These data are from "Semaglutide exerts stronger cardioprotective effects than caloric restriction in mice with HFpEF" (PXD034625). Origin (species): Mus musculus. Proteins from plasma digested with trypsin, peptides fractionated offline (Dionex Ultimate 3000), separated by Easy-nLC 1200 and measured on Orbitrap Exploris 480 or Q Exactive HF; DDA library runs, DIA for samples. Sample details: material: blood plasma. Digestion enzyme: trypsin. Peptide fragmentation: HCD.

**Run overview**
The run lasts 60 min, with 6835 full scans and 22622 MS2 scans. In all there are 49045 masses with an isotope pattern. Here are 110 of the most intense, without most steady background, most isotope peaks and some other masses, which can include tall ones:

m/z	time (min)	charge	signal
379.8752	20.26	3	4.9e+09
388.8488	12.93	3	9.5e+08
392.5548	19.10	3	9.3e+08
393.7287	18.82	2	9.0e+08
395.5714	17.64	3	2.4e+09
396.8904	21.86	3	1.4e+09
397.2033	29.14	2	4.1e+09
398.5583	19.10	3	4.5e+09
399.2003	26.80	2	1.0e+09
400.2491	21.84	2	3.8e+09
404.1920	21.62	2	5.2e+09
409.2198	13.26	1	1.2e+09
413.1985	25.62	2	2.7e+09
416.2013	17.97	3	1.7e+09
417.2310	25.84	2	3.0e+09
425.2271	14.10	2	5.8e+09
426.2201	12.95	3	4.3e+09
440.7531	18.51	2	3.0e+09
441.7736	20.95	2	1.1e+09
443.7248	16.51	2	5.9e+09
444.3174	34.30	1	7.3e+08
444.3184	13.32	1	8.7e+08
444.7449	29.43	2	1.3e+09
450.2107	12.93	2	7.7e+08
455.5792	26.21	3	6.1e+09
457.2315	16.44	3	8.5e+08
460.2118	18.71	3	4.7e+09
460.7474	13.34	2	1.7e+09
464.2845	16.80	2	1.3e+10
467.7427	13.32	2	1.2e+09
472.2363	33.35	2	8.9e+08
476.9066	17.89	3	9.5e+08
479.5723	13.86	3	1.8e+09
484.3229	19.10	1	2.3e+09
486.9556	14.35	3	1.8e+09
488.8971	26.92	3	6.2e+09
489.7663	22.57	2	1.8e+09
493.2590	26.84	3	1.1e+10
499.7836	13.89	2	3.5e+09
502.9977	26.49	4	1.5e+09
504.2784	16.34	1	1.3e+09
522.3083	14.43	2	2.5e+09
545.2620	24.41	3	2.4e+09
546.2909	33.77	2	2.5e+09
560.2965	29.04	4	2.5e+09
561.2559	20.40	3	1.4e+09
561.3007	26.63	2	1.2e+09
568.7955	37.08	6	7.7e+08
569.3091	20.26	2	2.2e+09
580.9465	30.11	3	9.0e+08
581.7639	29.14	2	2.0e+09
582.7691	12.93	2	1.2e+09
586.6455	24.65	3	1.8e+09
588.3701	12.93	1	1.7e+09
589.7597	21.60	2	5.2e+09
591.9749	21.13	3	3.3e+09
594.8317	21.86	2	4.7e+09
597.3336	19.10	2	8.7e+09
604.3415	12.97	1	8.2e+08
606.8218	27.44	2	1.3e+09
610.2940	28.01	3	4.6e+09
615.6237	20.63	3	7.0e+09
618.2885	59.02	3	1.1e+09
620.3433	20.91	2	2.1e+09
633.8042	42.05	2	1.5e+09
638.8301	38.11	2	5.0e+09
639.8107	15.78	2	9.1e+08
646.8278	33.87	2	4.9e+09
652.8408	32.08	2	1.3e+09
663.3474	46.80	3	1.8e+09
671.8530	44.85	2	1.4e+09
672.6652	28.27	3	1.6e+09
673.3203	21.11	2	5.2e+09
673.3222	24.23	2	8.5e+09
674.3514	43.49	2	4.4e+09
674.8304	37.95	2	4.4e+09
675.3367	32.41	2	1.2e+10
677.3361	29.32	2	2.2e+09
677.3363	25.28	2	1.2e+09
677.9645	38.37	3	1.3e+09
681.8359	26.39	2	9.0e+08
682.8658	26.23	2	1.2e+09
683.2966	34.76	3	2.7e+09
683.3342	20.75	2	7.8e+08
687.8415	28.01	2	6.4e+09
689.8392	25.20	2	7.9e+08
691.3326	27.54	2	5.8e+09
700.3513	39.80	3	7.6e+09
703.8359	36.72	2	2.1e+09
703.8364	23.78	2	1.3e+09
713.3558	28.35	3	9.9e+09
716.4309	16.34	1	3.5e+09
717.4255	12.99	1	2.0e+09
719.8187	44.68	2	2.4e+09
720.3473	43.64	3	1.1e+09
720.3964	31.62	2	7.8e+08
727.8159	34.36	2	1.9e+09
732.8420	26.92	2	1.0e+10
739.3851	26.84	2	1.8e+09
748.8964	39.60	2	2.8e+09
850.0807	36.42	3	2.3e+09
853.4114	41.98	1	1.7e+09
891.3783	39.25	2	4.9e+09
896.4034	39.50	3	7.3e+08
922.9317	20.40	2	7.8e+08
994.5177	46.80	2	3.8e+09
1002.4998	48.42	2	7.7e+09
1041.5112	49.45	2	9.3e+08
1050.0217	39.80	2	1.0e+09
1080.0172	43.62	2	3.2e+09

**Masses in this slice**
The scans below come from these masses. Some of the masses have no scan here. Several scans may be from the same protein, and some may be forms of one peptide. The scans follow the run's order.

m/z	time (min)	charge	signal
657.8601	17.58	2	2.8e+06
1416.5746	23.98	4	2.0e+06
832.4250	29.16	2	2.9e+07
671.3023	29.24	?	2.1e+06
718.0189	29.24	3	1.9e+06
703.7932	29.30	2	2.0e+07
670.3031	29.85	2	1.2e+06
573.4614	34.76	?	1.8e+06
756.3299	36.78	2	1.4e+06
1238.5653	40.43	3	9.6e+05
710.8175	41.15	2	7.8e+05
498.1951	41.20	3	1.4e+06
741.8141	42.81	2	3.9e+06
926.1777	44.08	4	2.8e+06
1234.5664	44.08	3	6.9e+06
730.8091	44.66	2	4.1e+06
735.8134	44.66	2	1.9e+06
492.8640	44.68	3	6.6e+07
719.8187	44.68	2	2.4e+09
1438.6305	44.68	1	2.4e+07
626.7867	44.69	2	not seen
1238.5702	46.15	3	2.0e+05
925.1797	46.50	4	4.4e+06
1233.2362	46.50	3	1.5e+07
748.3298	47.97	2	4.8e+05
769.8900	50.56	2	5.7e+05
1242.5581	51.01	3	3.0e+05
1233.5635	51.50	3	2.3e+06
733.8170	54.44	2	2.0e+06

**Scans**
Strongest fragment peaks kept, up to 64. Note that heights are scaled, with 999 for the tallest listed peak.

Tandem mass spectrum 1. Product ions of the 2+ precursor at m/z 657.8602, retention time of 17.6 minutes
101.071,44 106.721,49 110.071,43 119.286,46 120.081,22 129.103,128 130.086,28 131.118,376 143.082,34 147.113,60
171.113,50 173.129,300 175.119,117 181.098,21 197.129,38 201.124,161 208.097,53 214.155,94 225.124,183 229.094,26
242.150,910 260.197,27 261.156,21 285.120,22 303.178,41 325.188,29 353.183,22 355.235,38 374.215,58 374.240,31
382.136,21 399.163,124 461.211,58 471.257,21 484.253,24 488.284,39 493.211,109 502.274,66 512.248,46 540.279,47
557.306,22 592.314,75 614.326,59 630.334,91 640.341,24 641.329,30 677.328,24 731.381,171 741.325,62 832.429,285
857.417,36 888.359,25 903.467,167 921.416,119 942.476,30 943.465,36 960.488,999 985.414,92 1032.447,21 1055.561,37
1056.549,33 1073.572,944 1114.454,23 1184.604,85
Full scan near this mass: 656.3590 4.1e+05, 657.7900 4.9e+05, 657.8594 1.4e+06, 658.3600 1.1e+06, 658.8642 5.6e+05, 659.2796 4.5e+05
Candidates, best first:
#1 LQIGATTQQAQR | 99%
From: Carboxylesterase 1C (Ces1c, P23953)
Labelled peaks:
101.071,44[immonium Q] 106.721,49[n/a] 110.071,43[n/a] 119.286,46[n/a] 120.081,22[n/a] 129.103,128[n/a] 130.086,28[n/a] 131.118,376[n/a] 143.082,34[n/a] 147.113,60[n/a]
171.113,50[internal IG] 173.129,300[n/a] 175.119,117[y1] 181.098,21[n/a] 197.129,38[n/a] 201.124,161[n/a] 208.097,53[n/a] 214.155,94[a2] 225.124,183[b2-NH3] 229.094,26[n/a]
242.150,910[b2] 260.197,27[n/a] 261.156,21[n/a] 285.120,22[n/a] 303.178,41[y2] 325.188,29[n/a] 353.183,22[n/a] 355.235,38[b3] 374.215,58[y3] 374.240,31[n/a]
382.136,21[n/a] 399.163,124[n/a] 461.211,58[n/a] 471.257,21[n/a] 484.253,24[n/a] 488.284,39[n/a] 493.211,109[n/a] 502.274,66[y4] 512.248,46[n/a] 540.279,47[n/a]
557.306,22[n/a] 592.314,75[y11-H2O²⁺] 614.326,59[n/a] 630.334,91[y5] 640.341,24[n/a] 641.329,30[n/a] 677.328,24[n/a] 731.381,171[y6] 741.325,62[n/a] 832.429,285[y7]
857.417,36[n/a] 888.359,25[n/a] 903.467,167[y8] 921.416,119[n/a] 942.476,30[y9-H2O] 943.465,36[y9-NH3] 960.488,999[y9] 985.414,92[n/a] 1032.447,21[n/a] 1055.561,37[y10-H2O]
1056.549,33[y10-NH3] 1073.572,944[y10] 1114.454,23[n/a] 1184.604,85[y11-NH3]

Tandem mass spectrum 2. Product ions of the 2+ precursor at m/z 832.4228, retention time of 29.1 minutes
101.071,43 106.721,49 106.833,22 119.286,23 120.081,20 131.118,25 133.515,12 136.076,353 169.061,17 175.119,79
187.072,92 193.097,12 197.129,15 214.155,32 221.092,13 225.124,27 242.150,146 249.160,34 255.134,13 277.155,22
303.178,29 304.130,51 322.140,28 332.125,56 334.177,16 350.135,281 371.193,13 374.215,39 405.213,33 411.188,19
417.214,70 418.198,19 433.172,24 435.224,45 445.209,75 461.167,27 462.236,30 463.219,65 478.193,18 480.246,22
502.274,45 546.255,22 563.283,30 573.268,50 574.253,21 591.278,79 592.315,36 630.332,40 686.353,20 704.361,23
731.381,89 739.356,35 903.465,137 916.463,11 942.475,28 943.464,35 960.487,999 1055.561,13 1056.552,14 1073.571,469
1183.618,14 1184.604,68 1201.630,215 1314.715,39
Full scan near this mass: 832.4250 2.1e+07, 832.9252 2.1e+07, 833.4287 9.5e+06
Compared with scan 1, this peptide measures about 349.13 Da heavier. Shared peaks include scan 1's y2, y3, y4, y5, y6, y8, y9 and y10. Moved by the same mass: that scan's b2 to 591.28 (b5 here), b3 to 704.36 (b6 here).
Candidates, best first:
#1 EGYLQIGATTQQAQR | 99%
From: Carboxylesterase 1C (Ces1c, P23953)
Labelled peaks:
101.071,43[immonium Q] 106.721,49[n/a] 106.833,22[n/a] 119.286,23[n/a] 120.081,20[n/a] 131.118,25[n/a] 133.515,12[n/a] 136.076,353[immonium Y] 169.061,17[b2-H2O] 175.119,79[y1]
187.072,92[b2] 193.097,12[internal GY-CO] 197.129,15[n/a] 214.155,32[internal LQ-CO] 221.092,13[internal GY] 225.124,27[n/a] 242.150,146[internal LQ] 249.160,34[internal YL-CO] 255.134,13[n/a] 277.155,22[internal YL]
303.178,29[y2] 304.130,51[n/a] 322.140,28[a3] 332.125,56[b3-H2O] 334.177,16[internal GYL] 350.135,281[b3] 371.193,13[n/a] 374.215,39[y3] 405.213,33[internal YLQ] 411.188,19[n/a]
417.214,70[n/a] 418.198,19[n/a] 433.172,24[n/a] 435.224,45[a4] 445.209,75[b4-H2O] 461.167,27[n/a] 462.236,30[internal GYLQ] 463.219,65[b4] 478.193,18[n/a] 480.246,22[n/a]
502.274,45[y4] 546.255,22[n/a] 563.283,30[a5] 573.268,50[b5-H2O] 574.253,21[b5-NH3] 591.278,79[b5] 592.315,36[y11-H2O²⁺] 630.332,40[y5] 686.353,20[b6-H2O] 704.361,23[b6]
731.381,89[y6] 739.356,35[n/a] 903.465,137[y8] 916.463,11[n/a] 942.475,28[y9-H2O] 943.464,35[y9-NH3] 960.487,999[y9] 1055.561,13[y10-H2O] 1056.552,14[y10-NH3] 1073.571,469[y10]
1183.618,14[y11-H2O] 1184.604,68[y11-NH3] 1201.630,215[y11] 1314.715,39[y12]

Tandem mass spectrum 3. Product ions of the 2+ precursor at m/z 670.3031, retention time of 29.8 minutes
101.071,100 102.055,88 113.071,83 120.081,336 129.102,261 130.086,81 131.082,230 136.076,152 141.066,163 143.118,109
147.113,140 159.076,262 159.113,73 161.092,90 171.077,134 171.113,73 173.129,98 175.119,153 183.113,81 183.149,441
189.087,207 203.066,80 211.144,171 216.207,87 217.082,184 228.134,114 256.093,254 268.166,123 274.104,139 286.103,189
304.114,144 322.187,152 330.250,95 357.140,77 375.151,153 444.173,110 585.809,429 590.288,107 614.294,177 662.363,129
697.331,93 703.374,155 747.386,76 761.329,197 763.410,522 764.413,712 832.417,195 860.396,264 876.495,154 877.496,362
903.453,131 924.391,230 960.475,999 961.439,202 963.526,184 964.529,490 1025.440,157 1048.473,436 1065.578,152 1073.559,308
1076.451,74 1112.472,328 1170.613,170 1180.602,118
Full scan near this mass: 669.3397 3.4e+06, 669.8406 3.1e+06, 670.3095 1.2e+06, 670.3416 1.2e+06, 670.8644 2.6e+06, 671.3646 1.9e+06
Candidates, best first:
#1 AGVSTYM(ox)YEFR | 98%
From: Carboxylesterase 1C (Ces1c, P23953)
Labelled peaks:
101.071,100[a2] 102.055,88[immonium E] 113.071,83[n/a] 120.081,336[immonium F] 129.102,261[n/a] 130.086,81[n/a] 131.082,230[n/a] 136.076,152[immonium Y] 141.066,163[n/a] 143.118,109[n/a]
147.113,140[n/a] 159.076,262[n/a] 159.113,73[n/a] 161.092,90[n/a] 171.077,134[n/a] 171.113,73[n/a] 173.129,98[n/a] 175.119,153[y1] 183.113,81[n/a] 183.149,441[n/a]
189.087,207[n/a] 203.066,80[n/a] 211.144,171[n/a] 216.207,87[n/a] 217.082,184[n/a] 228.134,114[b3] 256.093,254[n/a] 268.166,123[n/a] 274.104,139[n/a] 286.103,189[n/a]
304.114,144[n/a] 322.187,152[y2] 330.250,95[n/a] 357.140,77[n/a] 375.151,153[n/a] 444.173,110[n/a] 585.809,429[n/a] 590.288,107[n/a] 614.294,177[y4] 662.363,129[n/a]
697.331,93[y5-CH4SO] 703.374,155[n/a] 747.386,76[n/a] 761.329,197[y5] 763.410,522[n/a] 764.413,712[n/a] 832.417,195[n/a] 860.396,264[y6-CH4SO] 876.495,154[n/a] 877.496,362[n/a]
903.453,131[n/a] 924.391,230[y6] 960.475,999[n/a] 961.439,202[y7-CH4SO] 963.526,184[n/a] 964.529,490[n/a] 1025.440,157[y7] 1048.473,436[y8-CH4SO] 1065.578,152[n/a] 1073.559,308[n/a]
1076.451,74[n/a] 1112.472,328[y8] 1170.613,170[n/a] 1180.602,118[n/a]

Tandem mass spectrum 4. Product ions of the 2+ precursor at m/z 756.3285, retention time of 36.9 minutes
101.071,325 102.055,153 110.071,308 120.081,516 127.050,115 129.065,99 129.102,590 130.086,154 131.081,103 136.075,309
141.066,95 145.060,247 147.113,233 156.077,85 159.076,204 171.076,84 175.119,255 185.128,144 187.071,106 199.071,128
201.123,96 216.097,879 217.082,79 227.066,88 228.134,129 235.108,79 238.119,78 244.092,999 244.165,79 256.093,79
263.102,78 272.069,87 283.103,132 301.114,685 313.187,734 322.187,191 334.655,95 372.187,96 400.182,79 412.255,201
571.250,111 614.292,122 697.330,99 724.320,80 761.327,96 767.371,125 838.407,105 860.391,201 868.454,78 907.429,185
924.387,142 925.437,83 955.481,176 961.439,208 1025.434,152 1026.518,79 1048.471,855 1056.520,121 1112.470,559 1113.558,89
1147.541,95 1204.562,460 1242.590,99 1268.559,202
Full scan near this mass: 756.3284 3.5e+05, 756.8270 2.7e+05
Against scan 3, the neutral mass is about 172.05 Da heavier. The peaks in common include that scan's y1, y2, y4, y5, y6, y7 and y8. Moved by the same mass: scan 3's b3 to 400.18 (b4 here).
Candidates, best first:
#1 (cam)-DAGVSTYM(ox)YEFR | 55%
#2 D(cam)AGVSTYM(ox)YEFR | 10%
#3 other | 35%
Too few site-determining ions to place the modification firmly.
From: Carboxylesterase 1C (Ces1c, P23953), if the peptide is right
Labelled peaks (best match):
101.071,325[internal AG-CO] 102.055,153[immonium E] 110.071,308[n/a] 120.081,516[immonium F] 127.050,115[n/a] 129.065,99[internal AG] 129.102,590[n/a] 130.086,154[n/a] 131.081,103[n/a] 136.075,309[immonium Y]
141.066,95[n/a] 145.060,247[a1] 147.113,233[n/a] 156.077,85[n/a] 159.076,204[n/a] 171.076,84[n/a] 175.119,255[y1] 185.128,144[n/a] 187.071,106[n/a] 199.071,128[n/a]
201.123,96[n/a] 216.097,879[a2] 217.082,79[n/a] 227.066,88[n/a] 228.134,129[internal AGV] 235.108,79[n/a] 238.119,78[n/a] 244.092,999[b2] 244.165,79[n/a] 256.093,79[n/a]
263.102,78[n/a] 272.069,87[n/a] 283.103,132[b3-H2O] 301.114,685[b3] 313.187,734[n/a] 322.187,191[y2] 334.655,95[n/a] 372.187,96[a4] 400.182,79[b4] 412.255,201[n/a]
571.250,111[n/a] 614.292,122[y4] 697.330,99[y5-CH4SO] 724.320,80[n/a] 761.327,96[y5] 767.371,125[n/a] 838.407,105[n/a] 860.391,201[y6-CH4SO] 868.454,78[n/a] 907.429,185[n/a]
924.387,142[y6] 925.437,83[n/a] 955.481,176[n/a] 961.439,208[y7-CH4SO] 1025.434,152[y7] 1026.518,79[n/a] 1048.471,855[y8-CH4SO] 1056.520,121[n/a] 1112.470,559[y8] 1113.558,89[n/a]
1147.541,95[y9-CH4SO] 1204.562,460[y10-CH4SO] 1242.590,99[n/a] 1268.559,202[y10]

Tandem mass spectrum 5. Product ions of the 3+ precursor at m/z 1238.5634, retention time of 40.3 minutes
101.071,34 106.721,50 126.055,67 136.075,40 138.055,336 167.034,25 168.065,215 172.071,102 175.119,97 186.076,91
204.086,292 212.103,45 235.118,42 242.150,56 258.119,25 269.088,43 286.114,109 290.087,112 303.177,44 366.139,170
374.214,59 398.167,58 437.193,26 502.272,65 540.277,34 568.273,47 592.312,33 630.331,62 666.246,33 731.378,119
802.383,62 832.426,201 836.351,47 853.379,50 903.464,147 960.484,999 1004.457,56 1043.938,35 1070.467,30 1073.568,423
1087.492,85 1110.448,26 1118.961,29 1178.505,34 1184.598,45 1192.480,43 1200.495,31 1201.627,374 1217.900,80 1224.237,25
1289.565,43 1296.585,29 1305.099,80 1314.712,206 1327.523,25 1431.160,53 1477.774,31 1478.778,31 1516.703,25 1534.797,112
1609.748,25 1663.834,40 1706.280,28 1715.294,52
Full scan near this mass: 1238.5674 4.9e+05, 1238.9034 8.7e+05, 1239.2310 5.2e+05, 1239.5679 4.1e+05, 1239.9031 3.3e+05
Compared with scan 2, the neutral mass is about 2049.84 Da heavier. Recurring here: scan 2's y4, y5, y6, y8, y9, y10, y11 and y12.
Candidates, best first:
#1 NGNPNGEGLPHW(ox)PEYDEQEGYLQIGATTQQAQR | 85%
#2 other | 15%
From: Carboxylesterase 1C (Ces1c, P23953)
Labelled peaks:
101.071,34[immonium Q] 106.721,50[n/a] 126.055,67[n/a] 136.075,40[immonium Y] 138.055,336[n/a] 167.034,25[n/a] 168.065,215[n/a] 172.071,102[b2] 175.119,97[y1] 186.076,91[n/a]
204.086,292[n/a] 212.103,45[internal NP] 235.118,42[internal PH] 242.150,56[internal LQ] 258.119,25[a3] 269.088,43[b3-NH3] 286.114,109[b3] 290.087,112[n/a] 303.177,44[y2] 366.139,170[b4-NH3]
374.214,59[y3] 398.167,58[internal PNGE] 437.193,26[internal PHW(ox)] 502.272,65[y4] 540.277,34[n/a] 568.273,47[internal PNGEGL] 592.312,33[y11-H2O²⁺] 630.331,62[y5] 666.246,33[b7-NH3] 731.378,119[y6]
802.383,62[n/a] 832.426,201[y7] 836.351,47[b9-NH3] 853.379,50[b9] 903.464,147[y8] 960.484,999[y9] 1004.457,56[n/a] 1043.938,35[n/a] 1070.467,30[b11-NH3] 1073.568,423[y10]
1087.492,85[b11] 1110.448,26[b20-NH3²⁺] 1118.961,29[b20²⁺] 1178.505,34[n/a] 1184.598,45[y11-NH3] 1192.480,43[n/a] 1200.495,31[b21²⁺] 1201.627,374[y11] 1217.900,80[n/a] 1224.237,25[n/a]
1289.565,43[b12] 1296.585,29[n/a] 1305.099,80[y22-H2O²⁺] 1314.712,206[y12] 1327.523,25[n/a] 1431.160,53[y24²⁺] 1477.774,31[y13] 1478.778,31[y13 M+1] 1516.703,25[n/a] 1534.797,112[y14]
1609.748,25[n/a] 1663.834,40[y15] 1706.280,28[n/a] 1715.294,52[n/a]

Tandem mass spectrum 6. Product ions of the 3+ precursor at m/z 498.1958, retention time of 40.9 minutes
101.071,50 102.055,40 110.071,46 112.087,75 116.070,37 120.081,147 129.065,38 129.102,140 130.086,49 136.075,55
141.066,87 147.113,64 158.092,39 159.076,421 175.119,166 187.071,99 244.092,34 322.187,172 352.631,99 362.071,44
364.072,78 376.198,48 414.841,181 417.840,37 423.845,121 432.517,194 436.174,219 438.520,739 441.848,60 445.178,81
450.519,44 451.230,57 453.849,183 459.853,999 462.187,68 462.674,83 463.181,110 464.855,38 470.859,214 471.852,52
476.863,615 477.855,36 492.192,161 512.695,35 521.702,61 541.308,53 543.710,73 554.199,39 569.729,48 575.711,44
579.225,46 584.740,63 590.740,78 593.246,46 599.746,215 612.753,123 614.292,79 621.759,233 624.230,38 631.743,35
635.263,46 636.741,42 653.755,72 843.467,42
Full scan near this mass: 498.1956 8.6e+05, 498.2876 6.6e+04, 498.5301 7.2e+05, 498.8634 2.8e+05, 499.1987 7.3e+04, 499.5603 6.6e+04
Candidates, best first: unidentified

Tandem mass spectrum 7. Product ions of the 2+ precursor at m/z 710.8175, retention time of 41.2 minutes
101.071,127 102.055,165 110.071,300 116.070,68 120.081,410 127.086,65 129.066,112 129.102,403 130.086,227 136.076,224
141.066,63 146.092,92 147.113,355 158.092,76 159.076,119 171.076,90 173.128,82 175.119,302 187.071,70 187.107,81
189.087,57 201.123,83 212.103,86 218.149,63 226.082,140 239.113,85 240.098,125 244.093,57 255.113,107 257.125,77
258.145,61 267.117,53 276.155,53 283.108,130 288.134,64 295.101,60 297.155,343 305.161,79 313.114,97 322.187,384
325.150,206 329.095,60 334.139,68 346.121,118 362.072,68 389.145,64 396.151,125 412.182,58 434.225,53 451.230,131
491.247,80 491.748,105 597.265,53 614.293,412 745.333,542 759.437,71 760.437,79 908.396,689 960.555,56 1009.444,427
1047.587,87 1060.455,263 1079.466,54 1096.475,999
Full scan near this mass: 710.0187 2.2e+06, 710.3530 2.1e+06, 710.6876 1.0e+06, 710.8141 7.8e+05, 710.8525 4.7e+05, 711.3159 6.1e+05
Candidates, best first: unknown

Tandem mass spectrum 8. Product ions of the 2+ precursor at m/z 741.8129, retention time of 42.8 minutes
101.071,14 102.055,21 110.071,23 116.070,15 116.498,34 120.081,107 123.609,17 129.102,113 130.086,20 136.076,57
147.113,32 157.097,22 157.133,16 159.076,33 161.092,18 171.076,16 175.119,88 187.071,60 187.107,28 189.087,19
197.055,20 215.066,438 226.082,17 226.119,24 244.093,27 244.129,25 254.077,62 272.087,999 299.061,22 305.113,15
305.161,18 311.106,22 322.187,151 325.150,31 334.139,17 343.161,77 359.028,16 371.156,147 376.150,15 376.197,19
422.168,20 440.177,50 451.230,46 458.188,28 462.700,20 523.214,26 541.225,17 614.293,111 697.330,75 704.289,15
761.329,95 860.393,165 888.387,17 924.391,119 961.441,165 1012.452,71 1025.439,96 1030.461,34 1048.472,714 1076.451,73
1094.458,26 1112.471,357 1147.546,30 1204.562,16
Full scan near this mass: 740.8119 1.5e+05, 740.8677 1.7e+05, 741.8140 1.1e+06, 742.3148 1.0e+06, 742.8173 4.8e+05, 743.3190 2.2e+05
Compared with scan 3, this peptide measures about 143.02 Da heavier. Shared peaks include scan 3's y1, y2, y4, y5, y6, y7 and y8. Moved by the same mass: scan 3's b3 to 371.16 (b4 here).
Candidates, best first:
#1 (fo)-DAGVSTYM(ox)YEFR | 85%
#2 other | 15%
From: Carboxylesterase 1C (Ces1c, P23953)
Labelled peaks:
101.071,14[n/a] 102.055,21[immonium E] 110.071,23[n/a] 116.070,15[n/a] 116.498,34[n/a] 120.081,107[immonium F] 123.609,17[n/a] 129.102,113[internal GV-CO] 130.086,20[n/a] 136.076,57[immonium Y]
147.113,32[n/a] 157.097,22[internal GV] 157.133,16[n/a] 159.076,33[n/a] 161.092,18[internal ST-CO] 171.076,16[internal ST-H2O] 175.119,88[y1] 187.071,60[a2] 187.107,28[internal VS] 189.087,19[internal ST]
197.055,20[b2-H2O] 215.066,438[b2] 226.082,17[n/a] 226.119,24[internal GVS-H2O] 244.093,27[a3] 244.129,25[internal GVS] 254.077,62[b3-H2O] 272.087,999[b3] 299.061,22[n/a] 305.113,15[n/a]
305.161,18[y2-NH3] 311.106,22[internal YM(ox)] 322.187,151[y2] 325.150,31[n/a] 334.139,17[n/a] 343.161,77[a4] 359.028,16[n/a] 371.156,147[b4] 376.150,15[n/a] 376.197,19[n/a]
422.168,20[n/a] 440.177,50[b5-H2O] 451.230,46[y3] 458.188,28[b5] 462.700,20[y6²⁺] 523.214,26[n/a] 541.225,17[b6-H2O] 614.293,111[y4] 697.330,75[y5-CH4SO] 704.289,15[b7-H2O]
761.329,95[y5] 860.393,165[y6-CH4SO] 888.387,17[n/a] 924.391,119[y6] 961.441,165[y7-CH4SO] 1012.452,71[n/a] 1025.439,96[y7] 1030.461,34[n/a] 1048.472,714[y8-CH4SO] 1076.451,73[n/a]
1094.458,26[y8-H2O] 1112.471,357[y8] 1147.546,30[y9-CH4SO] 1204.562,16[y10-CH4SO]

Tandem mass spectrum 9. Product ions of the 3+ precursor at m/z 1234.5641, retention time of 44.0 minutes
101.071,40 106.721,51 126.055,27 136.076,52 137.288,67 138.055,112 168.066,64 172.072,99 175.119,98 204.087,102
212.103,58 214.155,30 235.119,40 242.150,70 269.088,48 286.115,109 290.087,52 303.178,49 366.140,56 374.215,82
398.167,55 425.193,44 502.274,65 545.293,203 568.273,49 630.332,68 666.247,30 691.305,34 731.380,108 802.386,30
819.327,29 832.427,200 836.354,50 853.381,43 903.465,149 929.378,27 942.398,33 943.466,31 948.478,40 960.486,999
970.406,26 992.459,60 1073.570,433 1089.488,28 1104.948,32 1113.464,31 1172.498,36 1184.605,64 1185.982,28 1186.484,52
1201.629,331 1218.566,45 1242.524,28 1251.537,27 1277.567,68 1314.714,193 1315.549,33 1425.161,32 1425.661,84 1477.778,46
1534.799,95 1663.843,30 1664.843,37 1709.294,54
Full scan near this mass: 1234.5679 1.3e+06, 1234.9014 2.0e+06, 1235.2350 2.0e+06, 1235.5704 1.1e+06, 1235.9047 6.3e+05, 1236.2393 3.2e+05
Compared with scan 5, the neutral mass is about 12.00 Da lighter. Recurring here: scan 5's y8, y9, y10, y11, y12, y13, y14 and y15. Shifted by that mass, divided by the ion's charge: scan 5's b12 to 1277.57, y24²⁺ to 1425.16.
Candidates, best first:
#1 NGNPNGEGLPHW(kyn)PEYDEQEGYLQIGATTQQAQR | 85%
#2 other | 15%
From: Carboxylesterase 1C (Ces1c, P23953)
Labelled peaks:
101.071,40[immonium Q] 106.721,51[n/a] 126.055,27[n/a] 136.076,52[immonium Y] 137.288,67[n/a] 138.055,112[n/a] 168.066,64[n/a] 172.072,99[b2] 175.119,98[y1] 204.087,102[n/a]
212.103,58[internal NP] 214.155,30[internal LQ-CO] 235.119,40[internal PH] 242.150,70[internal LQ] 269.088,48[b3-NH3] 286.115,109[b3] 290.087,52[n/a] 303.178,49[y2] 366.140,56[b4-NH3] 374.215,82[y3]
398.167,55[internal PNGE] 425.193,44[internal PHW(kyn)] 502.274,65[y4] 545.293,203[n/a] 568.273,49[internal PNGEGL] 630.332,68[y5] 666.247,30[b7-NH3] 691.305,34[n/a] 731.380,108[y6] 802.386,30[n/a]
819.327,29[n/a] 832.427,200[y7] 836.354,50[b9-NH3] 853.381,43[b9] 903.465,149[y8] 929.378,27[n/a] 942.398,33[n/a] 943.466,31[y9-NH3] 948.478,40[n/a] 960.486,999[y9]
970.406,26[n/a] 992.459,60[n/a] 1073.570,433[y10] 1089.488,28[n/a] 1104.948,32[n/a] 1113.464,31[n/a] 1172.498,36[n/a] 1184.605,64[y11-NH3] 1185.982,28[b21-NH3²⁺] 1186.484,52[b21-NH3²⁺ M+1]
1201.629,331[y11] 1218.566,45[n/a] 1242.524,28[b22-NH3²⁺] 1251.537,27[n/a] 1277.567,68[b12] 1314.714,193[y12] 1315.549,33[n/a] 1425.161,32[y24²⁺] 1425.661,84[y24²⁺ M+1] 1477.778,46[y13]
1534.799,95[y14] 1663.843,30[y15] 1664.843,37[y15 M+1] 1709.294,54[n/a]

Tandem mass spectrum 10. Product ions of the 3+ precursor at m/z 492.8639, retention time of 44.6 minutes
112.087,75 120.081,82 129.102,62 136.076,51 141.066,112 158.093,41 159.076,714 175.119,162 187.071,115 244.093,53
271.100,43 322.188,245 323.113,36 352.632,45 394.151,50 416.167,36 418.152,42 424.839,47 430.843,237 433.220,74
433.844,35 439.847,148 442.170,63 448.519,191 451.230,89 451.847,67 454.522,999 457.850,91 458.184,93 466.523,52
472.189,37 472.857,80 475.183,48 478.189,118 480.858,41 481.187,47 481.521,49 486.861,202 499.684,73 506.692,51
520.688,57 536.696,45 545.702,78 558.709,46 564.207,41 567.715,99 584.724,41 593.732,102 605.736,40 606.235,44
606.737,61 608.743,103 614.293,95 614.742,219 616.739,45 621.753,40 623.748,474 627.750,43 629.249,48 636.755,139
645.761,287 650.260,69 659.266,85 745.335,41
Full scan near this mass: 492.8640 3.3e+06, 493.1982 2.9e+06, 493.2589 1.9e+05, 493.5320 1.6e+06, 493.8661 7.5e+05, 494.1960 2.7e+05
Candidates, best first: unidentified

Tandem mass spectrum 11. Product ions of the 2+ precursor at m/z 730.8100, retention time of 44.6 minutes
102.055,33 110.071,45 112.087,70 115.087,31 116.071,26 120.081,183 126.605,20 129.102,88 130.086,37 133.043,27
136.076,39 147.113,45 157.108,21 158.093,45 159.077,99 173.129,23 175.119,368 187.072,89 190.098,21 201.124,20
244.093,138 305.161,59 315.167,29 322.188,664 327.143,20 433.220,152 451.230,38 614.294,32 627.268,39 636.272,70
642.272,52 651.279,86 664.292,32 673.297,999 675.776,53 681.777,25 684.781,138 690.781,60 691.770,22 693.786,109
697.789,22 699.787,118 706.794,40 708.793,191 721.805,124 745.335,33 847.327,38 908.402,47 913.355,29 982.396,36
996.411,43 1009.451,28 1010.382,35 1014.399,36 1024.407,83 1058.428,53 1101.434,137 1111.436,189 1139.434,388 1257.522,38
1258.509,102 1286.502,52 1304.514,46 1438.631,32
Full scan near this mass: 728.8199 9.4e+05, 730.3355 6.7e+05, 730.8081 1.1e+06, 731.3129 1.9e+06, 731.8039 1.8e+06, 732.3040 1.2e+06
Candidates, best first: unidentified

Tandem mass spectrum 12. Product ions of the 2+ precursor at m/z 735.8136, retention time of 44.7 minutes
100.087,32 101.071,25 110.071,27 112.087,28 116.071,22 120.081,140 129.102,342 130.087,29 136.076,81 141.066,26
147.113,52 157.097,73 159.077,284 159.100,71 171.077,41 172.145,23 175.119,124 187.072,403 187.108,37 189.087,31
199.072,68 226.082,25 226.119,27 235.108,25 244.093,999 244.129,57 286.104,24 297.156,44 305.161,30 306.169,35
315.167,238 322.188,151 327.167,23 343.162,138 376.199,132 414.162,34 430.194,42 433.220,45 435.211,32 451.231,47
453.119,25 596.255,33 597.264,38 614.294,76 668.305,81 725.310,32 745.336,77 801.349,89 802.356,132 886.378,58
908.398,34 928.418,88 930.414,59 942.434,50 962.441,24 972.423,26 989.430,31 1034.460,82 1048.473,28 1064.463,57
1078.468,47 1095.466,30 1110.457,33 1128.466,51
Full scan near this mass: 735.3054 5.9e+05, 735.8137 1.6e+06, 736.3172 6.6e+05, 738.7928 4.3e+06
Candidates, best first: not identified

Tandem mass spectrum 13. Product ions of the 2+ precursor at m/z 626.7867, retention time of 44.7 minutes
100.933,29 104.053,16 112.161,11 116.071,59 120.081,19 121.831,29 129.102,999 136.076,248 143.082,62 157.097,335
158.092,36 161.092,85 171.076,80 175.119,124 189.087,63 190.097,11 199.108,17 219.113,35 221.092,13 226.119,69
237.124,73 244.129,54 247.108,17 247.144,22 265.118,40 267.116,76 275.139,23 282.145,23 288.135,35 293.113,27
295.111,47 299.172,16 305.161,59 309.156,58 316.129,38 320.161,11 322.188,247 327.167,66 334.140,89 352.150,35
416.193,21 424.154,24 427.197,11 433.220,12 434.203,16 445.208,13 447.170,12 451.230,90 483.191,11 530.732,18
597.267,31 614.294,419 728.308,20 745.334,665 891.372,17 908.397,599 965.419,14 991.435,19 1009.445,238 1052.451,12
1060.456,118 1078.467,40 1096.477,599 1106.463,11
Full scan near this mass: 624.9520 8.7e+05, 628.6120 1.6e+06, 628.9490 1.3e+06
Compared with scan 3, the neutral mass is about 87.03 Da lighter. Recurring here: scan 3's y1, y2 and y4.
Candidates, best first:
#1 GVSTYMYEFR | 99%
From: Carboxylesterase 1C (Ces1c, P23953)
Labelled peaks:
100.933,29[n/a] 104.053,16[immonium M] 112.161,11[n/a] 116.071,59[n/a] 120.081,19[immonium F] 121.831,29[n/a] 129.102,999[a2] 136.076,248[immonium Y] 143.082,62[n/a] 157.097,335[b2]
158.092,36[y1-NH3] 161.092,85[internal ST-CO] 171.076,80[internal ST-H2O] 175.119,124[y1] 189.087,63[internal ST] 190.097,11[n/a] 199.108,17[n/a] 219.113,35[n/a] 221.092,13[n/a] 226.119,69[b3-H2O]
237.124,73[internal TY-CO] 244.129,54[b3] 247.108,17[internal TY-H2O] 247.144,22[n/a] 265.118,40[internal TY] 267.116,76[internal YM-CO] 275.139,23[n/a] 282.145,23[n/a] 288.135,35[n/a] 293.113,27[internal YE]
295.111,47[internal YM] 299.172,16[n/a] 305.161,59[y2-NH3] 309.156,58[n/a] 316.129,38[n/a] 320.161,11[n/a] 322.188,247[y2] 327.167,66[b4-H2O] 334.140,89[internal STY-H2O] 352.150,35[internal STY]
416.193,21[n/a] 424.154,24[internal MYE] 427.197,11[n/a] 433.220,12[y3-H2O] 434.203,16[y3-NH3] 445.208,13[n/a] 447.170,12[n/a] 451.230,90[y3] 483.191,11[internal STYM] 530.732,18[n/a]
597.267,31[y4-NH3] 614.294,419[y4] 728.308,20[y5-NH3] 745.334,665[y5] 891.372,17[y6-NH3] 908.397,599[y6] 965.419,14[n/a] 991.435,19[y7-H2O] 1009.445,238[y7] 1052.451,12[n/a]
1060.456,118[n/a] 1078.467,40[n/a] 1096.477,599[y8] 1106.463,11[n/a]

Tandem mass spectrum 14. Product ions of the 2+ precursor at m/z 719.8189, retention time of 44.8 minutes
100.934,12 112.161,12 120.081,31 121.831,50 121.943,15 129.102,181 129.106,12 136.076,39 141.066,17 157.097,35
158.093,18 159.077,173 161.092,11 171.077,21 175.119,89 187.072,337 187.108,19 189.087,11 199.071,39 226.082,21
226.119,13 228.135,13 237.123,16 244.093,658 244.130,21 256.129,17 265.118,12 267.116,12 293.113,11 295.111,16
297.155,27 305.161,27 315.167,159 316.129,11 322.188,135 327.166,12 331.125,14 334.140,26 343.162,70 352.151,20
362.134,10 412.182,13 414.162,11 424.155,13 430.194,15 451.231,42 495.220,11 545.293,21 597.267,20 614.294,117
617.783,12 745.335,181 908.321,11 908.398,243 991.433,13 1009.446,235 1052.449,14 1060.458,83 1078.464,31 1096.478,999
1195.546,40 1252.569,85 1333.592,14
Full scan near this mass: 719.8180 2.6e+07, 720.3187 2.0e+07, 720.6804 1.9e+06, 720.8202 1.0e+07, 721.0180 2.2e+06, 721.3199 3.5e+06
Relative to scan 13, this peptide measures about 186.06 Da heavier. Shared peaks include scan 13's y1, y2, y3, y4, y5, y6, y7 and y8. Moved by the same mass: scan 13's b2 to 343.16 (b4 here), b3 to 430.19 (b5 here).
Candidates, best first:
#1 DAGVSTYMYEFR | 99%
From: Carboxylesterase 1C (Ces1c, P23953)
Labelled peaks:
100.934,12[n/a] 112.161,12[n/a] 120.081,31[immonium F] 121.831,50[n/a] 121.943,15[n/a] 129.102,181[internal GV-CO] 129.106,12[n/a] 136.076,39[immonium Y] 141.066,17[n/a] 157.097,35[internal GV]
158.093,18[y1-NH3] 159.077,173[a2] 161.092,11[internal ST-CO] 171.077,21[internal ST-H2O] 175.119,89[y1] 187.072,337[b2] 187.108,19[internal VS] 189.087,11[internal ST] 199.071,39[n/a] 226.082,21[b3-H2O]
226.119,13[internal GVS-H2O] 228.135,13[internal AGV] 237.123,16[internal TY-CO] 244.093,658[b3] 244.130,21[internal GVS] 256.129,17[n/a] 265.118,12[internal TY] 267.116,12[internal YM-CO] 293.113,11[internal YE] 295.111,16[internal YM]
297.155,27[n/a] 305.161,27[y2-NH3] 315.167,159[a4] 316.129,11[n/a] 322.188,135[y2] 327.166,12[n/a] 331.125,14[n/a] 334.140,26[internal STY-H2O] 343.162,70[b4] 352.151,20[internal STY]
362.134,10[n/a] 412.182,13[b5-H2O] 414.162,11[n/a] 424.155,13[internal MYE] 430.194,15[b5] 451.231,42[y3] 495.220,11[n/a] 545.293,21[n/a] 597.267,20[y4-NH3] 614.294,117[y4]
617.783,12[y10-H2O²⁺] 745.335,181[y5] 908.321,11[n/a] 908.398,243[y6] 991.433,13[y7-H2O] 1009.446,235[y7] 1052.449,14[n/a] 1060.458,83[n/a] 1078.464,31[y8-H2O] 1096.478,999[y8]
1195.546,40[y9] 1252.569,85[y10] 1333.592,14[n/a]

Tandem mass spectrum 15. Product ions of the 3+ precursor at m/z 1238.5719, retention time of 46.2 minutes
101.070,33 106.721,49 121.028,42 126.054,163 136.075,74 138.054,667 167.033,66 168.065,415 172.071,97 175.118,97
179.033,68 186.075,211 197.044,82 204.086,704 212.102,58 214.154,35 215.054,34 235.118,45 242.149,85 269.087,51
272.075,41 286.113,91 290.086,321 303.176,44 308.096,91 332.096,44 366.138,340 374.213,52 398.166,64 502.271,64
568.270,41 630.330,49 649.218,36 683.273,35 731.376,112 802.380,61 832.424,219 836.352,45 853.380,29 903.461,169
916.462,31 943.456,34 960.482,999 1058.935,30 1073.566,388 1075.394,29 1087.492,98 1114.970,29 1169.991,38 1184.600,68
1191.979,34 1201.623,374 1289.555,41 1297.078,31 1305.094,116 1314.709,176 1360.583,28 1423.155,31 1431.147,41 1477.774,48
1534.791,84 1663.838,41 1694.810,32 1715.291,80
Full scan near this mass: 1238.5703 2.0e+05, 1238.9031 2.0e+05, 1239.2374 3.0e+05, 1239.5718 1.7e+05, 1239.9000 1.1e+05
Same precursor as scan 5, but 6 min later. Shared peaks include scan 5's y9, y10, y11, y12, y13, y14, y15 and y24²⁺.
Candidates, best first:
#1 NGNPNGEGLPHW(ox)PEYDEQEGYLQIGATTQQAQR | 85%
#2 other | 15%
From: Carboxylesterase 1C (Ces1c, P23953)
Labelled peaks:
101.070,33[immonium Q] 106.721,49[n/a] 121.028,42[n/a] 126.054,163[n/a] 136.075,74[immonium Y] 138.054,667[n/a] 167.033,66[n/a] 168.065,415[n/a] 172.071,97[b2] 175.118,97[y1]
179.033,68[n/a] 186.075,211[n/a] 197.044,82[n/a] 204.086,704[n/a] 212.102,58[internal NP] 214.154,35[internal LQ-CO] 215.054,34[n/a] 235.118,45[internal PH] 242.149,85[internal LQ] 269.087,51[b3-NH3]
272.075,41[n/a] 286.113,91[b3] 290.086,321[n/a] 303.176,44[y2] 308.096,91[n/a] 332.096,44[n/a] 366.138,340[b4-NH3] 374.213,52[y3] 398.166,64[internal PNGE] 502.271,64[y4]
568.270,41[internal PNGEGL] 630.330,49[y5] 649.218,36[n/a] 683.273,35[b7] 731.376,112[y6] 802.380,61[n/a] 832.424,219[y7] 836.352,45[b9-NH3] 853.380,29[b9] 903.461,169[y8]
916.462,31[n/a] 943.456,34[y9-NH3] 960.482,999[y9] 1058.935,30[n/a] 1073.566,388[y10] 1075.394,29[n/a] 1087.492,98[b11] 1114.970,29[n/a] 1169.991,38[n/a] 1184.600,68[y11-NH3]
1191.979,34[b21-NH3²⁺] 1201.623,374[y11] 1289.555,41[b12] 1297.078,31[n/a] 1305.094,116[y22-H2O²⁺] 1314.709,176[y12] 1360.583,28[n/a] 1423.155,31[n/a] 1431.147,41[y24²⁺] 1477.774,48[y13]
1534.791,84[y14] 1663.838,41[y15] 1694.810,32[n/a] 1715.291,80[n/a]

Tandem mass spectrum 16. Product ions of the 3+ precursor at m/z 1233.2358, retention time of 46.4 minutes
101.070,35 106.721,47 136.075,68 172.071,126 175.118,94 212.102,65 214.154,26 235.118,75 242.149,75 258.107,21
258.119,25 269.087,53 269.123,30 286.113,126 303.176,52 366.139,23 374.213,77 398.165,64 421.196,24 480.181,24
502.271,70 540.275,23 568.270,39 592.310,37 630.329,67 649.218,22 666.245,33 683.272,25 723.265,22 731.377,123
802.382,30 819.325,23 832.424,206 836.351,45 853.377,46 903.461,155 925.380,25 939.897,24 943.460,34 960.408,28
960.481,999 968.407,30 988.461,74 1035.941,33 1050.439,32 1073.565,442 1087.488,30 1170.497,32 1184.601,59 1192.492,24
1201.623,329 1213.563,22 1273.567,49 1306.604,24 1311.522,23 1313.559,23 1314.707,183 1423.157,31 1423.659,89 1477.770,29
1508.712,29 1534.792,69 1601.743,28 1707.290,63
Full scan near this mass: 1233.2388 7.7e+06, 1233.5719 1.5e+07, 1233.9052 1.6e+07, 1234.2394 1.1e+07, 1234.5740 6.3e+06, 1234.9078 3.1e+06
Against scan 9, the neutral mass is about 3.98 Da lighter. The peaks in common include scan 9's y7, y8, y9, y10, y11, y12, y13 and y14. Moved by the same mass, divided by the ion's charge: scan 9's b12 to 1273.57, y24²⁺ to 1423.16.
Candidates, best first:
#1 NGNPNGEGLPHWPEYDEQEGYLQIGATTQQAQR | 99%
From: Carboxylesterase 1C (Ces1c, P23953)
Labelled peaks:
101.070,35[immonium Q] 106.721,47[n/a] 136.075,68[immonium Y] 172.071,126[b2] 175.118,94[y1] 212.102,65[internal NP] 214.154,26[internal LQ-CO] 235.118,75[internal PH] 242.149,75[internal LQ] 258.107,21[internal EQ]
258.119,25[a3] 269.087,53[b3-NH3] 269.123,30[internal GNP] 286.113,126[b3] 303.176,52[y2] 366.139,23[b4-NH3] 374.213,77[y3] 398.165,64[internal PNGE] 421.196,24[internal PHW] 480.181,24[b5-NH3]
502.271,70[y4] 540.275,23[n/a] 568.270,39[internal PNGEGL] 592.310,37[y11-H2O²⁺] 630.329,67[y5] 649.218,22[n/a] 666.245,33[b7-NH3] 683.272,25[b7] 723.265,22[b8-NH3] 731.377,123[y6]
802.382,30[n/a] 819.325,23[n/a] 832.424,206[y7] 836.351,45[b9-NH3] 853.377,46[b9] 903.461,155[y8] 925.380,25[n/a] 939.897,24[n/a] 943.460,34[y9-NH3] 960.408,28[n/a]
960.481,999[y9] 968.407,30[n/a] 988.461,74[n/a] 1035.941,33[n/a] 1050.439,32[n/a] 1073.565,442[y10] 1087.488,30[b11] 1170.497,32[n/a] 1184.601,59[y11-NH3] 1192.492,24[b21²⁺]
1201.623,329[y11] 1213.563,22[n/a] 1273.567,49[b12] 1306.604,24[n/a] 1311.522,23[n/a] 1313.559,23[n/a] 1314.707,183[y12] 1423.157,31[y24²⁺] 1423.659,89[y24²⁺ M+1] 1477.770,29[y13]
1508.712,29[n/a] 1534.792,69[y14] 1601.743,28[n/a] 1707.290,63[n/a]

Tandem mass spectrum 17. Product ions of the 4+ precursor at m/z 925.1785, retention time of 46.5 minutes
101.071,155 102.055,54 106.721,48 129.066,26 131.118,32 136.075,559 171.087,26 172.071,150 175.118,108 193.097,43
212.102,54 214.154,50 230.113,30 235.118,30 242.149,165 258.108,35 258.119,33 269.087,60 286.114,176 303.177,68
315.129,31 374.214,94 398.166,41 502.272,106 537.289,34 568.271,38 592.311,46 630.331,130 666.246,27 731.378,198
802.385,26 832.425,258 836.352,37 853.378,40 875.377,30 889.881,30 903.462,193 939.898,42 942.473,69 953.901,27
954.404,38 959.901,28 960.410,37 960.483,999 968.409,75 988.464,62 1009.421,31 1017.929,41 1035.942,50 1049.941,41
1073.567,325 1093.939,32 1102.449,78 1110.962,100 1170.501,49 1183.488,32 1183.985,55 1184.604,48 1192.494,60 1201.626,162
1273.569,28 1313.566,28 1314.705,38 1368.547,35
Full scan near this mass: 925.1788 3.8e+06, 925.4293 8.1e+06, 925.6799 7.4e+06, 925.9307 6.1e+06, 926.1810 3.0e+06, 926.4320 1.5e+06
The same neutral mass as scan 16, in a different charge state and at about the same time. Shared peaks include that scan's y5, y6, y7, y8, y9, y10, y11 and y12.
Candidates, best first:
#1 NGNPNGEGLPHWPEYDEQEGYLQIGATTQQAQR | 99%
From: Carboxylesterase 1C (Ces1c, P23953)
Labelled peaks:
101.071,155[immonium Q] 102.055,54[immonium E] 106.721,48[n/a] 129.066,26[internal GA] 131.118,32[n/a] 136.075,559[immonium Y] 171.087,26[n/a] 172.071,150[b2] 175.118,108[y1] 193.097,43[n/a]
212.102,54[internal NP] 214.154,50[internal LQ-CO] 230.113,30[internal TQ] 235.118,30[internal PH] 242.149,165[internal LQ] 258.108,35[internal EQ] 258.119,33[a3] 269.087,60[b3-NH3] 286.114,176[b3] 303.177,68[y2]
315.129,31[internal QEG] 374.214,94[y3] 398.166,41[internal PNGE] 502.272,106[y4] 537.289,34[y10²⁺] 568.271,38[internal PNGEGL] 592.311,46[y11-H2O²⁺] 630.331,130[y5] 666.246,27[b7-NH3] 731.378,198[y6]
802.385,26[n/a] 832.425,258[y7] 836.352,37[b9-NH3] 853.378,40[b9] 875.377,30[n/a] 889.881,30[n/a] 903.462,193[y8] 939.898,42[n/a] 942.473,69[y9-H2O] 953.901,27[b17²⁺]
954.404,38[b17²⁺ M+1] 959.901,28[n/a] 960.410,37[n/a] 960.483,999[y9] 968.409,75[n/a] 988.464,62[n/a] 1009.421,31[b18-NH3²⁺] 1017.929,41[b18²⁺] 1035.942,50[n/a] 1049.941,41[n/a]
1073.567,325[y10] 1093.939,32[n/a] 1102.449,78[b20-NH3²⁺] 1110.962,100[b20²⁺] 1170.501,49[n/a] 1183.488,32[b21-H2O²⁺] 1183.985,55[b21-NH3²⁺] 1184.604,48[y11-NH3] 1192.494,60[b21²⁺] 1201.626,162[y11]
1273.569,28[b12] 1313.566,28[n/a] 1314.705,38[y12] 1368.547,35[n/a]

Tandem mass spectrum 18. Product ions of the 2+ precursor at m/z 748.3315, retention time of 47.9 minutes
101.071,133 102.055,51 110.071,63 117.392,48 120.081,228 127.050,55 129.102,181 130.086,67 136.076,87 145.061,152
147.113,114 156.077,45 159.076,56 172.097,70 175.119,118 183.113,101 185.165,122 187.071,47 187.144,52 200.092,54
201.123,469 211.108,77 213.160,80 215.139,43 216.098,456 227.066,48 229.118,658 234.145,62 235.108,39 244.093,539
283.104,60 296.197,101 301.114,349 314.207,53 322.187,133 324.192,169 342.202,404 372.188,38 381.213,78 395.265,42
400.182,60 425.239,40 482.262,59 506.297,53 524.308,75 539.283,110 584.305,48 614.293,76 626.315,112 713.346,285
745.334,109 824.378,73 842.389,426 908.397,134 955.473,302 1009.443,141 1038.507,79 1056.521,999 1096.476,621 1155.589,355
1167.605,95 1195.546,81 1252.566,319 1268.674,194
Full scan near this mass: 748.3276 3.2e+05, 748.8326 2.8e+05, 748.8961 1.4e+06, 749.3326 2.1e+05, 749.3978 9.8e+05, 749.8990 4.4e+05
Candidates, best first:
#1 (cam)-DAGVSTYMYEFR | 40%
#2 D(cam)AGVSTYMYEFR | 20%
#3 other | 40%
Too few site-determining ions to place the modification firmly.
From: Carboxylesterase 1C (Ces1c, P23953), if the peptide is right
Labelled peaks (best match):
101.071,133[n/a] 102.055,51[immonium E] 110.071,63[n/a] 117.392,48[n/a] 120.081,228[immonium F] 127.050,55[n/a] 129.102,181[n/a] 130.086,67[n/a] 136.076,87[immonium Y] 145.061,152[a1]
147.113,114[n/a] 156.077,45[n/a] 159.076,56[n/a] 172.097,70[n/a] 175.119,118[y1] 183.113,101[n/a] 185.165,122[n/a] 187.071,47[n/a] 187.144,52[n/a] 200.092,54[n/a]
201.123,469[n/a] 211.108,77[n/a] 213.160,80[n/a] 215.139,43[n/a] 216.098,456[a2] 227.066,48[n/a] 229.118,658[n/a] 234.145,62[n/a] 235.108,39[n/a] 244.093,539[b2]
283.104,60[b3-H2O] 296.197,101[n/a] 301.114,349[b3] 314.207,53[n/a] 322.187,133[y2] 324.192,169[n/a] 342.202,404[n/a] 372.188,38[a4] 381.213,78[n/a] 395.265,42[n/a]
400.182,60[b4] 425.239,40[n/a] 482.262,59[n/a] 506.297,53[n/a] 524.308,75[n/a] 539.283,110[n/a] 584.305,48[n/a] 614.293,76[y4] 626.315,112[n/a] 713.346,285[n/a]
745.334,109[y5] 824.378,73[n/a] 842.389,426[n/a] 908.397,134[y6] 955.473,302[n/a] 1009.443,141[y7] 1038.507,79[n/a] 1056.521,999[n/a] 1096.476,621[y8] 1155.589,355[n/a]
1167.605,95[n/a] 1195.546,81[y9] 1252.566,319[y10] 1268.674,194[n/a]

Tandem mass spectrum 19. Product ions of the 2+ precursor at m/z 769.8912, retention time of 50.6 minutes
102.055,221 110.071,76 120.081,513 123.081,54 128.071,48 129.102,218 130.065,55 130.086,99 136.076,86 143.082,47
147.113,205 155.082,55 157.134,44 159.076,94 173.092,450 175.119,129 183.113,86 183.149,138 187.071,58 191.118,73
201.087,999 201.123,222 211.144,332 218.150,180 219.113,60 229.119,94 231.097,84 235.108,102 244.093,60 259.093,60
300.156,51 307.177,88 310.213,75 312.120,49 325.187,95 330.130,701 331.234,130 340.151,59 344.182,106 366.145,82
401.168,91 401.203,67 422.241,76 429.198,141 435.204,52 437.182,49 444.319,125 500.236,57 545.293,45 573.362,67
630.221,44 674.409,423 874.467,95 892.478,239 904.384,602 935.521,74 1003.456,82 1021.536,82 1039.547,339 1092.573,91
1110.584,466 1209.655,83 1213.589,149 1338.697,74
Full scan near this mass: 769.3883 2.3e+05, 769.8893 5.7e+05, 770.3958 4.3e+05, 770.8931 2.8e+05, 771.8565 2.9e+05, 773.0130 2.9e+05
Candidates, best first:
#1 AEEVAFW(diox)TELLAK | 90%
From: Carboxylesterase 1C (Ces1c, P23953)
Labelled peaks:
102.055,221[immonium E] 110.071,76[n/a] 120.081,513[immonium F] 123.081,54[n/a] 128.071,48[n/a] 129.102,218[y1-H2O] 130.065,55[n/a] 130.086,99[y1-NH3] 136.076,86[n/a] 143.082,47[n/a]
147.113,205[y1] 155.082,55[n/a] 157.134,44[n/a] 159.076,94[n/a] 173.092,450[a2] 175.119,129[n/a] 183.113,86[n/a] 183.149,138[n/a] 187.071,58[n/a] 191.118,73[internal AF-CO]
201.087,999[b2] 201.123,222[y2-NH3] 211.144,332[n/a] 218.150,180[y2] 219.113,60[internal AF] 229.119,94[internal EV] 231.097,84[internal TE] 235.108,102[n/a] 244.093,60[n/a] 259.093,60[internal EE]
300.156,51[internal EVA] 307.177,88[n/a] 310.213,75[n/a] 312.120,49[b3-H2O] 325.187,95[n/a] 330.130,701[b3] 331.234,130[y3] 340.151,59[n/a] 344.182,106[internal TEL] 366.145,82[internal FW(diox)]
401.168,91[n/a] 401.203,67[a4] 422.241,76[n/a] 429.198,141[b4] 435.204,52[n/a] 437.182,49[internal AFW(diox)] 444.319,125[y4] 500.236,57[b5] 545.293,45[n/a] 573.362,67[y5]
630.221,44[n/a] 674.409,423[y6] 874.467,95[y7-H2O] 892.478,239[y7] 904.384,602[n/a] 935.521,74[n/a] 1003.456,82[n/a] 1021.536,82[y8-H2O] 1039.547,339[y8] 1092.573,91[y9-H2O]
1110.584,466[y9] 1209.655,83[y10] 1213.589,149[n/a] 1338.697,74[y11]

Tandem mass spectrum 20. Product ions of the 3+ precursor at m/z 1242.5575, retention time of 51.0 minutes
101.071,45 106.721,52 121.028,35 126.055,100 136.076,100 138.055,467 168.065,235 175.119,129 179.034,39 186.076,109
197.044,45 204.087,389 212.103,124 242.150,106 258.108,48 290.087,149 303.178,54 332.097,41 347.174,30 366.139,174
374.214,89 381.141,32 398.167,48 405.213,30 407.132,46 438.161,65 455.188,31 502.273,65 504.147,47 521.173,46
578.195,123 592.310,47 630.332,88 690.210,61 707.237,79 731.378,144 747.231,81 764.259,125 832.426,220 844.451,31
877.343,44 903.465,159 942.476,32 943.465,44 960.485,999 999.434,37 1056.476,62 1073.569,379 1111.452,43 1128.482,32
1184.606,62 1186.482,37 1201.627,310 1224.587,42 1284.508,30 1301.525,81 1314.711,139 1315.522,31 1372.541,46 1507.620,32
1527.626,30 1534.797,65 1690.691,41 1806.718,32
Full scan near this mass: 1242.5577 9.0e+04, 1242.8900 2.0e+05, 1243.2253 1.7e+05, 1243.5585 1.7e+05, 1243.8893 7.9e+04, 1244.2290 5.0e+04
Candidates, best first: none found

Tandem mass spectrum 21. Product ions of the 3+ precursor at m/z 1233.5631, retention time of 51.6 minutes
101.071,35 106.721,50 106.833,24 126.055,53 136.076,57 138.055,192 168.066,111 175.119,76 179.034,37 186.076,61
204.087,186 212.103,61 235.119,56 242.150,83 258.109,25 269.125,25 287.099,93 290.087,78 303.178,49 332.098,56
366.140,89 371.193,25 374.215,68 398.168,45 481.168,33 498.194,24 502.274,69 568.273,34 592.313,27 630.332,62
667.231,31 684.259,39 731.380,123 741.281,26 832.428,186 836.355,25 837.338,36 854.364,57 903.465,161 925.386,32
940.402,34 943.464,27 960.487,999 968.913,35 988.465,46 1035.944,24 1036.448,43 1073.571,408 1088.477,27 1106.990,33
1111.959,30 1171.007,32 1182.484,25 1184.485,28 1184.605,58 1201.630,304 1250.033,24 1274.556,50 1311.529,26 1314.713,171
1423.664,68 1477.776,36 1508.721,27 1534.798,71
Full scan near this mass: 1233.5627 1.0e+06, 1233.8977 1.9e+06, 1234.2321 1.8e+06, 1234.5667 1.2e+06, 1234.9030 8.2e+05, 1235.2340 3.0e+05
Compared with scan 16, the neutral mass is about 0.98 Da heavier. Shared peaks include that scan's y7, y8, y9, y10, y11, y12, y13 and y14. Moved by the same mass: scan 16's b3 to 287.10, b7 to 684.26, b9 to 854.36, b11 to 1088.48, b12 to 1274.56.
Candidates, best first:
#1 N(deam)GNPNGEGLPHWPEYDEQEGYLQIGATTQQAQR | 80%
#2 NGN(deam)PNGEGLPHWPEYDEQEGYLQIGATTQQAQR | 15%
Too few site-determining ions to place the modification firmly.
From: Carboxylesterase 1C (Ces1c, P23953)
Labelled peaks (best match):
101.071,35[immonium Q] 106.721,50[n/a] 106.833,24[n/a] 126.055,53[n/a] 136.076,57[immonium Y] 138.055,192[n/a] 168.066,111[n/a] 175.119,76[y1] 179.034,37[n/a] 186.076,61[n/a]
204.087,186[n/a] 212.103,61[internal NP] 235.119,56[internal PH] 242.150,83[internal LQ] 258.109,25[internal EQ] 269.125,25[internal GNP] 287.099,93[b3] 290.087,78[n/a] 303.178,49[y2] 332.098,56[n/a]
366.140,89[b4-H2O] 371.193,25[n/a] 374.215,68[y3] 398.168,45[internal PNGE] 481.168,33[b5-NH3] 498.194,24[b5] 502.274,69[y4] 568.273,34[internal PNGEGL] 592.313,27[y11-H2O²⁺] 630.332,62[y5]
667.231,31[b7-NH3] 684.259,39[b7] 731.380,123[y6] 741.281,26[b8] 832.428,186[y7] 836.355,25[b9-H2O] 837.338,36[b9-NH3] 854.364,57[b9] 903.465,161[y8] 925.386,32[n/a]
940.402,34[n/a] 943.464,27[y9-NH3] 960.487,999[y9] 968.913,35[n/a] 988.465,46[n/a] 1035.944,24[n/a] 1036.448,43[n/a] 1073.571,408[y10] 1088.477,27[b11] 1106.990,33[n/a]
1111.959,30[n/a] 1171.007,32[n/a] 1182.484,25[n/a] 1184.485,28[b21-NH3²⁺] 1184.605,58[y11-NH3] 1201.630,304[y11] 1250.033,24[n/a] 1274.556,50[b12] 1311.529,26[n/a] 1314.713,171[y12]
1423.664,68[n/a] 1477.776,36[y13] 1508.721,27[n/a] 1534.798,71[y14]

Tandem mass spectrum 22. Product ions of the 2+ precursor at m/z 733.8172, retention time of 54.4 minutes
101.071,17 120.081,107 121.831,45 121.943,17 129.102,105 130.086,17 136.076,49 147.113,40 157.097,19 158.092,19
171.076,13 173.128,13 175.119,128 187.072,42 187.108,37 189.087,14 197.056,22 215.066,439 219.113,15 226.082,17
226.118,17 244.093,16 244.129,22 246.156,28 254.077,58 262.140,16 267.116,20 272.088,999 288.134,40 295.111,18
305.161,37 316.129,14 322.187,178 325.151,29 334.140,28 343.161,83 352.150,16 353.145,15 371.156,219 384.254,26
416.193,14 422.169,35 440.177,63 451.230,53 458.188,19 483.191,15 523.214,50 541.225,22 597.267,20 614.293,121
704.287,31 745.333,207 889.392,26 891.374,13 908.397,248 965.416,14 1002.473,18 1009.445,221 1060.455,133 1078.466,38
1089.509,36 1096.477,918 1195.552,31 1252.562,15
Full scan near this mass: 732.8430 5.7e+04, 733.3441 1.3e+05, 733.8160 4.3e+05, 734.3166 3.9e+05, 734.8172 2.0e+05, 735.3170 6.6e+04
Relative to scan 8, the neutral mass is about 15.99 Da lighter. The peaks in common include that scan's b2, b3, b4, b5, y1, y2, y3 and y4. Shifted by that mass: scan 8's y5 to 745.33, y6 to 908.40, y7 to 1009.45, y8 to 1096.48.
Candidates, best first:
#1 (fo)-DAGVSTYMYEFR | 85%
#2 other | 15%
From: Carboxylesterase 1C (Ces1c, P23953)
Labelled peaks:
101.071,17[n/a] 120.081,107[immonium F] 121.831,45[n/a] 121.943,17[n/a] 129.102,105[internal GV-CO] 130.086,17[n/a] 136.076,49[immonium Y] 147.113,40[n/a] 157.097,19[internal GV] 158.092,19[y1-NH3]
171.076,13[internal ST-H2O] 173.128,13[n/a] 175.119,128[y1] 187.072,42[a2] 187.108,37[internal VS] 189.087,14[internal ST] 197.056,22[b2-H2O] 215.066,439[b2] 219.113,15[n/a] 226.082,17[n/a]
226.118,17[internal GVS-H2O] 244.093,16[a3] 244.129,22[internal GVS] 246.156,28[n/a] 254.077,58[b3-H2O] 262.140,16[n/a] 267.116,20[internal YM-CO] 272.088,999[b3] 288.134,40[n/a] 295.111,18[internal YM]
305.161,37[y2-NH3] 316.129,14[n/a] 322.187,178[y2] 325.151,29[n/a] 334.140,28[internal STY-H2O] 343.161,83[a4] 352.150,16[internal STY] 353.145,15[b4-H2O] 371.156,219[b4] 384.254,26[n/a]
416.193,14[n/a] 422.169,35[n/a] 440.177,63[b5-H2O] 451.230,53[y3] 458.188,19[b5] 483.191,15[internal STYM] 523.214,50[n/a] 541.225,22[b6-H2O] 597.267,20[y4-NH3] 614.293,121[y4]
704.287,31[b7-H2O] 745.333,207[y5] 889.392,26[n/a] 891.374,13[y6-NH3] 908.397,248[y6] 965.416,14[n/a] 1002.473,18[n/a] 1009.445,221[y7] 1060.455,133[n/a] 1078.466,38[y8-H2O]
1089.509,36[n/a] 1096.477,918[y8] 1195.552,31[y9] 1252.562,15[y10]

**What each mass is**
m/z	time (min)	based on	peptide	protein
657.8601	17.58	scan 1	LQIGATTQQAQR	Ces1c
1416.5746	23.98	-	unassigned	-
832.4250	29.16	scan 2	EGYLQIGATTQQAQR	Ces1c
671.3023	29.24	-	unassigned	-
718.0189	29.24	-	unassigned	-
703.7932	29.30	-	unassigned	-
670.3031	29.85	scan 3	AGVSTYM(ox)YEFR	Ces1c
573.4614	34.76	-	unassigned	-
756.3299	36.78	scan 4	(cam)-DAGVSTYM(ox)YEFR (uncertain)	Ces1c, if the peptide is right
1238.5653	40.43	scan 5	NGNPNGEGLPHW(ox)PEYDEQEGYLQIGATTQQAQR	Ces1c
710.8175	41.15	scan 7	unassigned	-
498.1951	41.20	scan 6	unassigned	-
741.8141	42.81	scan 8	(fo)-DAGVSTYM(ox)YEFR	Ces1c
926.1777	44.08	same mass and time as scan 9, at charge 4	NGNPNGEGLPHW(kyn)PEYDEQEGYLQIGATTQQAQR	Ces1c
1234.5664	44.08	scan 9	NGNPNGEGLPHW(kyn)PEYDEQEGYLQIGATTQQAQR	Ces1c
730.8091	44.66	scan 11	unassigned	-
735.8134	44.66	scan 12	unassigned	-
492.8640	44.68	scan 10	unassigned	-
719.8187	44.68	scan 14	DAGVSTYMYEFR	Ces1c
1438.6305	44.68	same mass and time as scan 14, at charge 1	DAGVSTYMYEFR	Ces1c
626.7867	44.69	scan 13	GVSTYMYEFR	Ces1c
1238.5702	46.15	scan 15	NGNPNGEGLPHW(ox)PEYDEQEGYLQIGATTQQAQR	Ces1c
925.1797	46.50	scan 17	NGNPNGEGLPHWPEYDEQEGYLQIGATTQQAQR	Ces1c
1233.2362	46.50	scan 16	NGNPNGEGLPHWPEYDEQEGYLQIGATTQQAQR	Ces1c
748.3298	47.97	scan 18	(cam)-DAGVSTYMYEFR (only a guess)	Ces1c, if the peptide is right
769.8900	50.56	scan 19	AEEVAFW(diox)TELLAK	Ces1c
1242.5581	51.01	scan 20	unassigned	-
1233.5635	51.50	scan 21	N(deam)GNPNGEGLPHWPEYDEQEGYLQIGATTQQAQR (site uncertain)	Ces1c
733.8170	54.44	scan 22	(fo)-DAGVSTYMYEFR	Ces1c

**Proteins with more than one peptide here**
- Scans 1, 2, 3, 5, 8, 9, 13, 14, 15, 16, 17, 19, 21 and 22: 7 peptides of Carboxylesterase 1C (Ces1c, P23953). These scans cover residues 426-437, 493-525 and 528-540 of its 554 residues. Scans 4 and 18 may belong here too.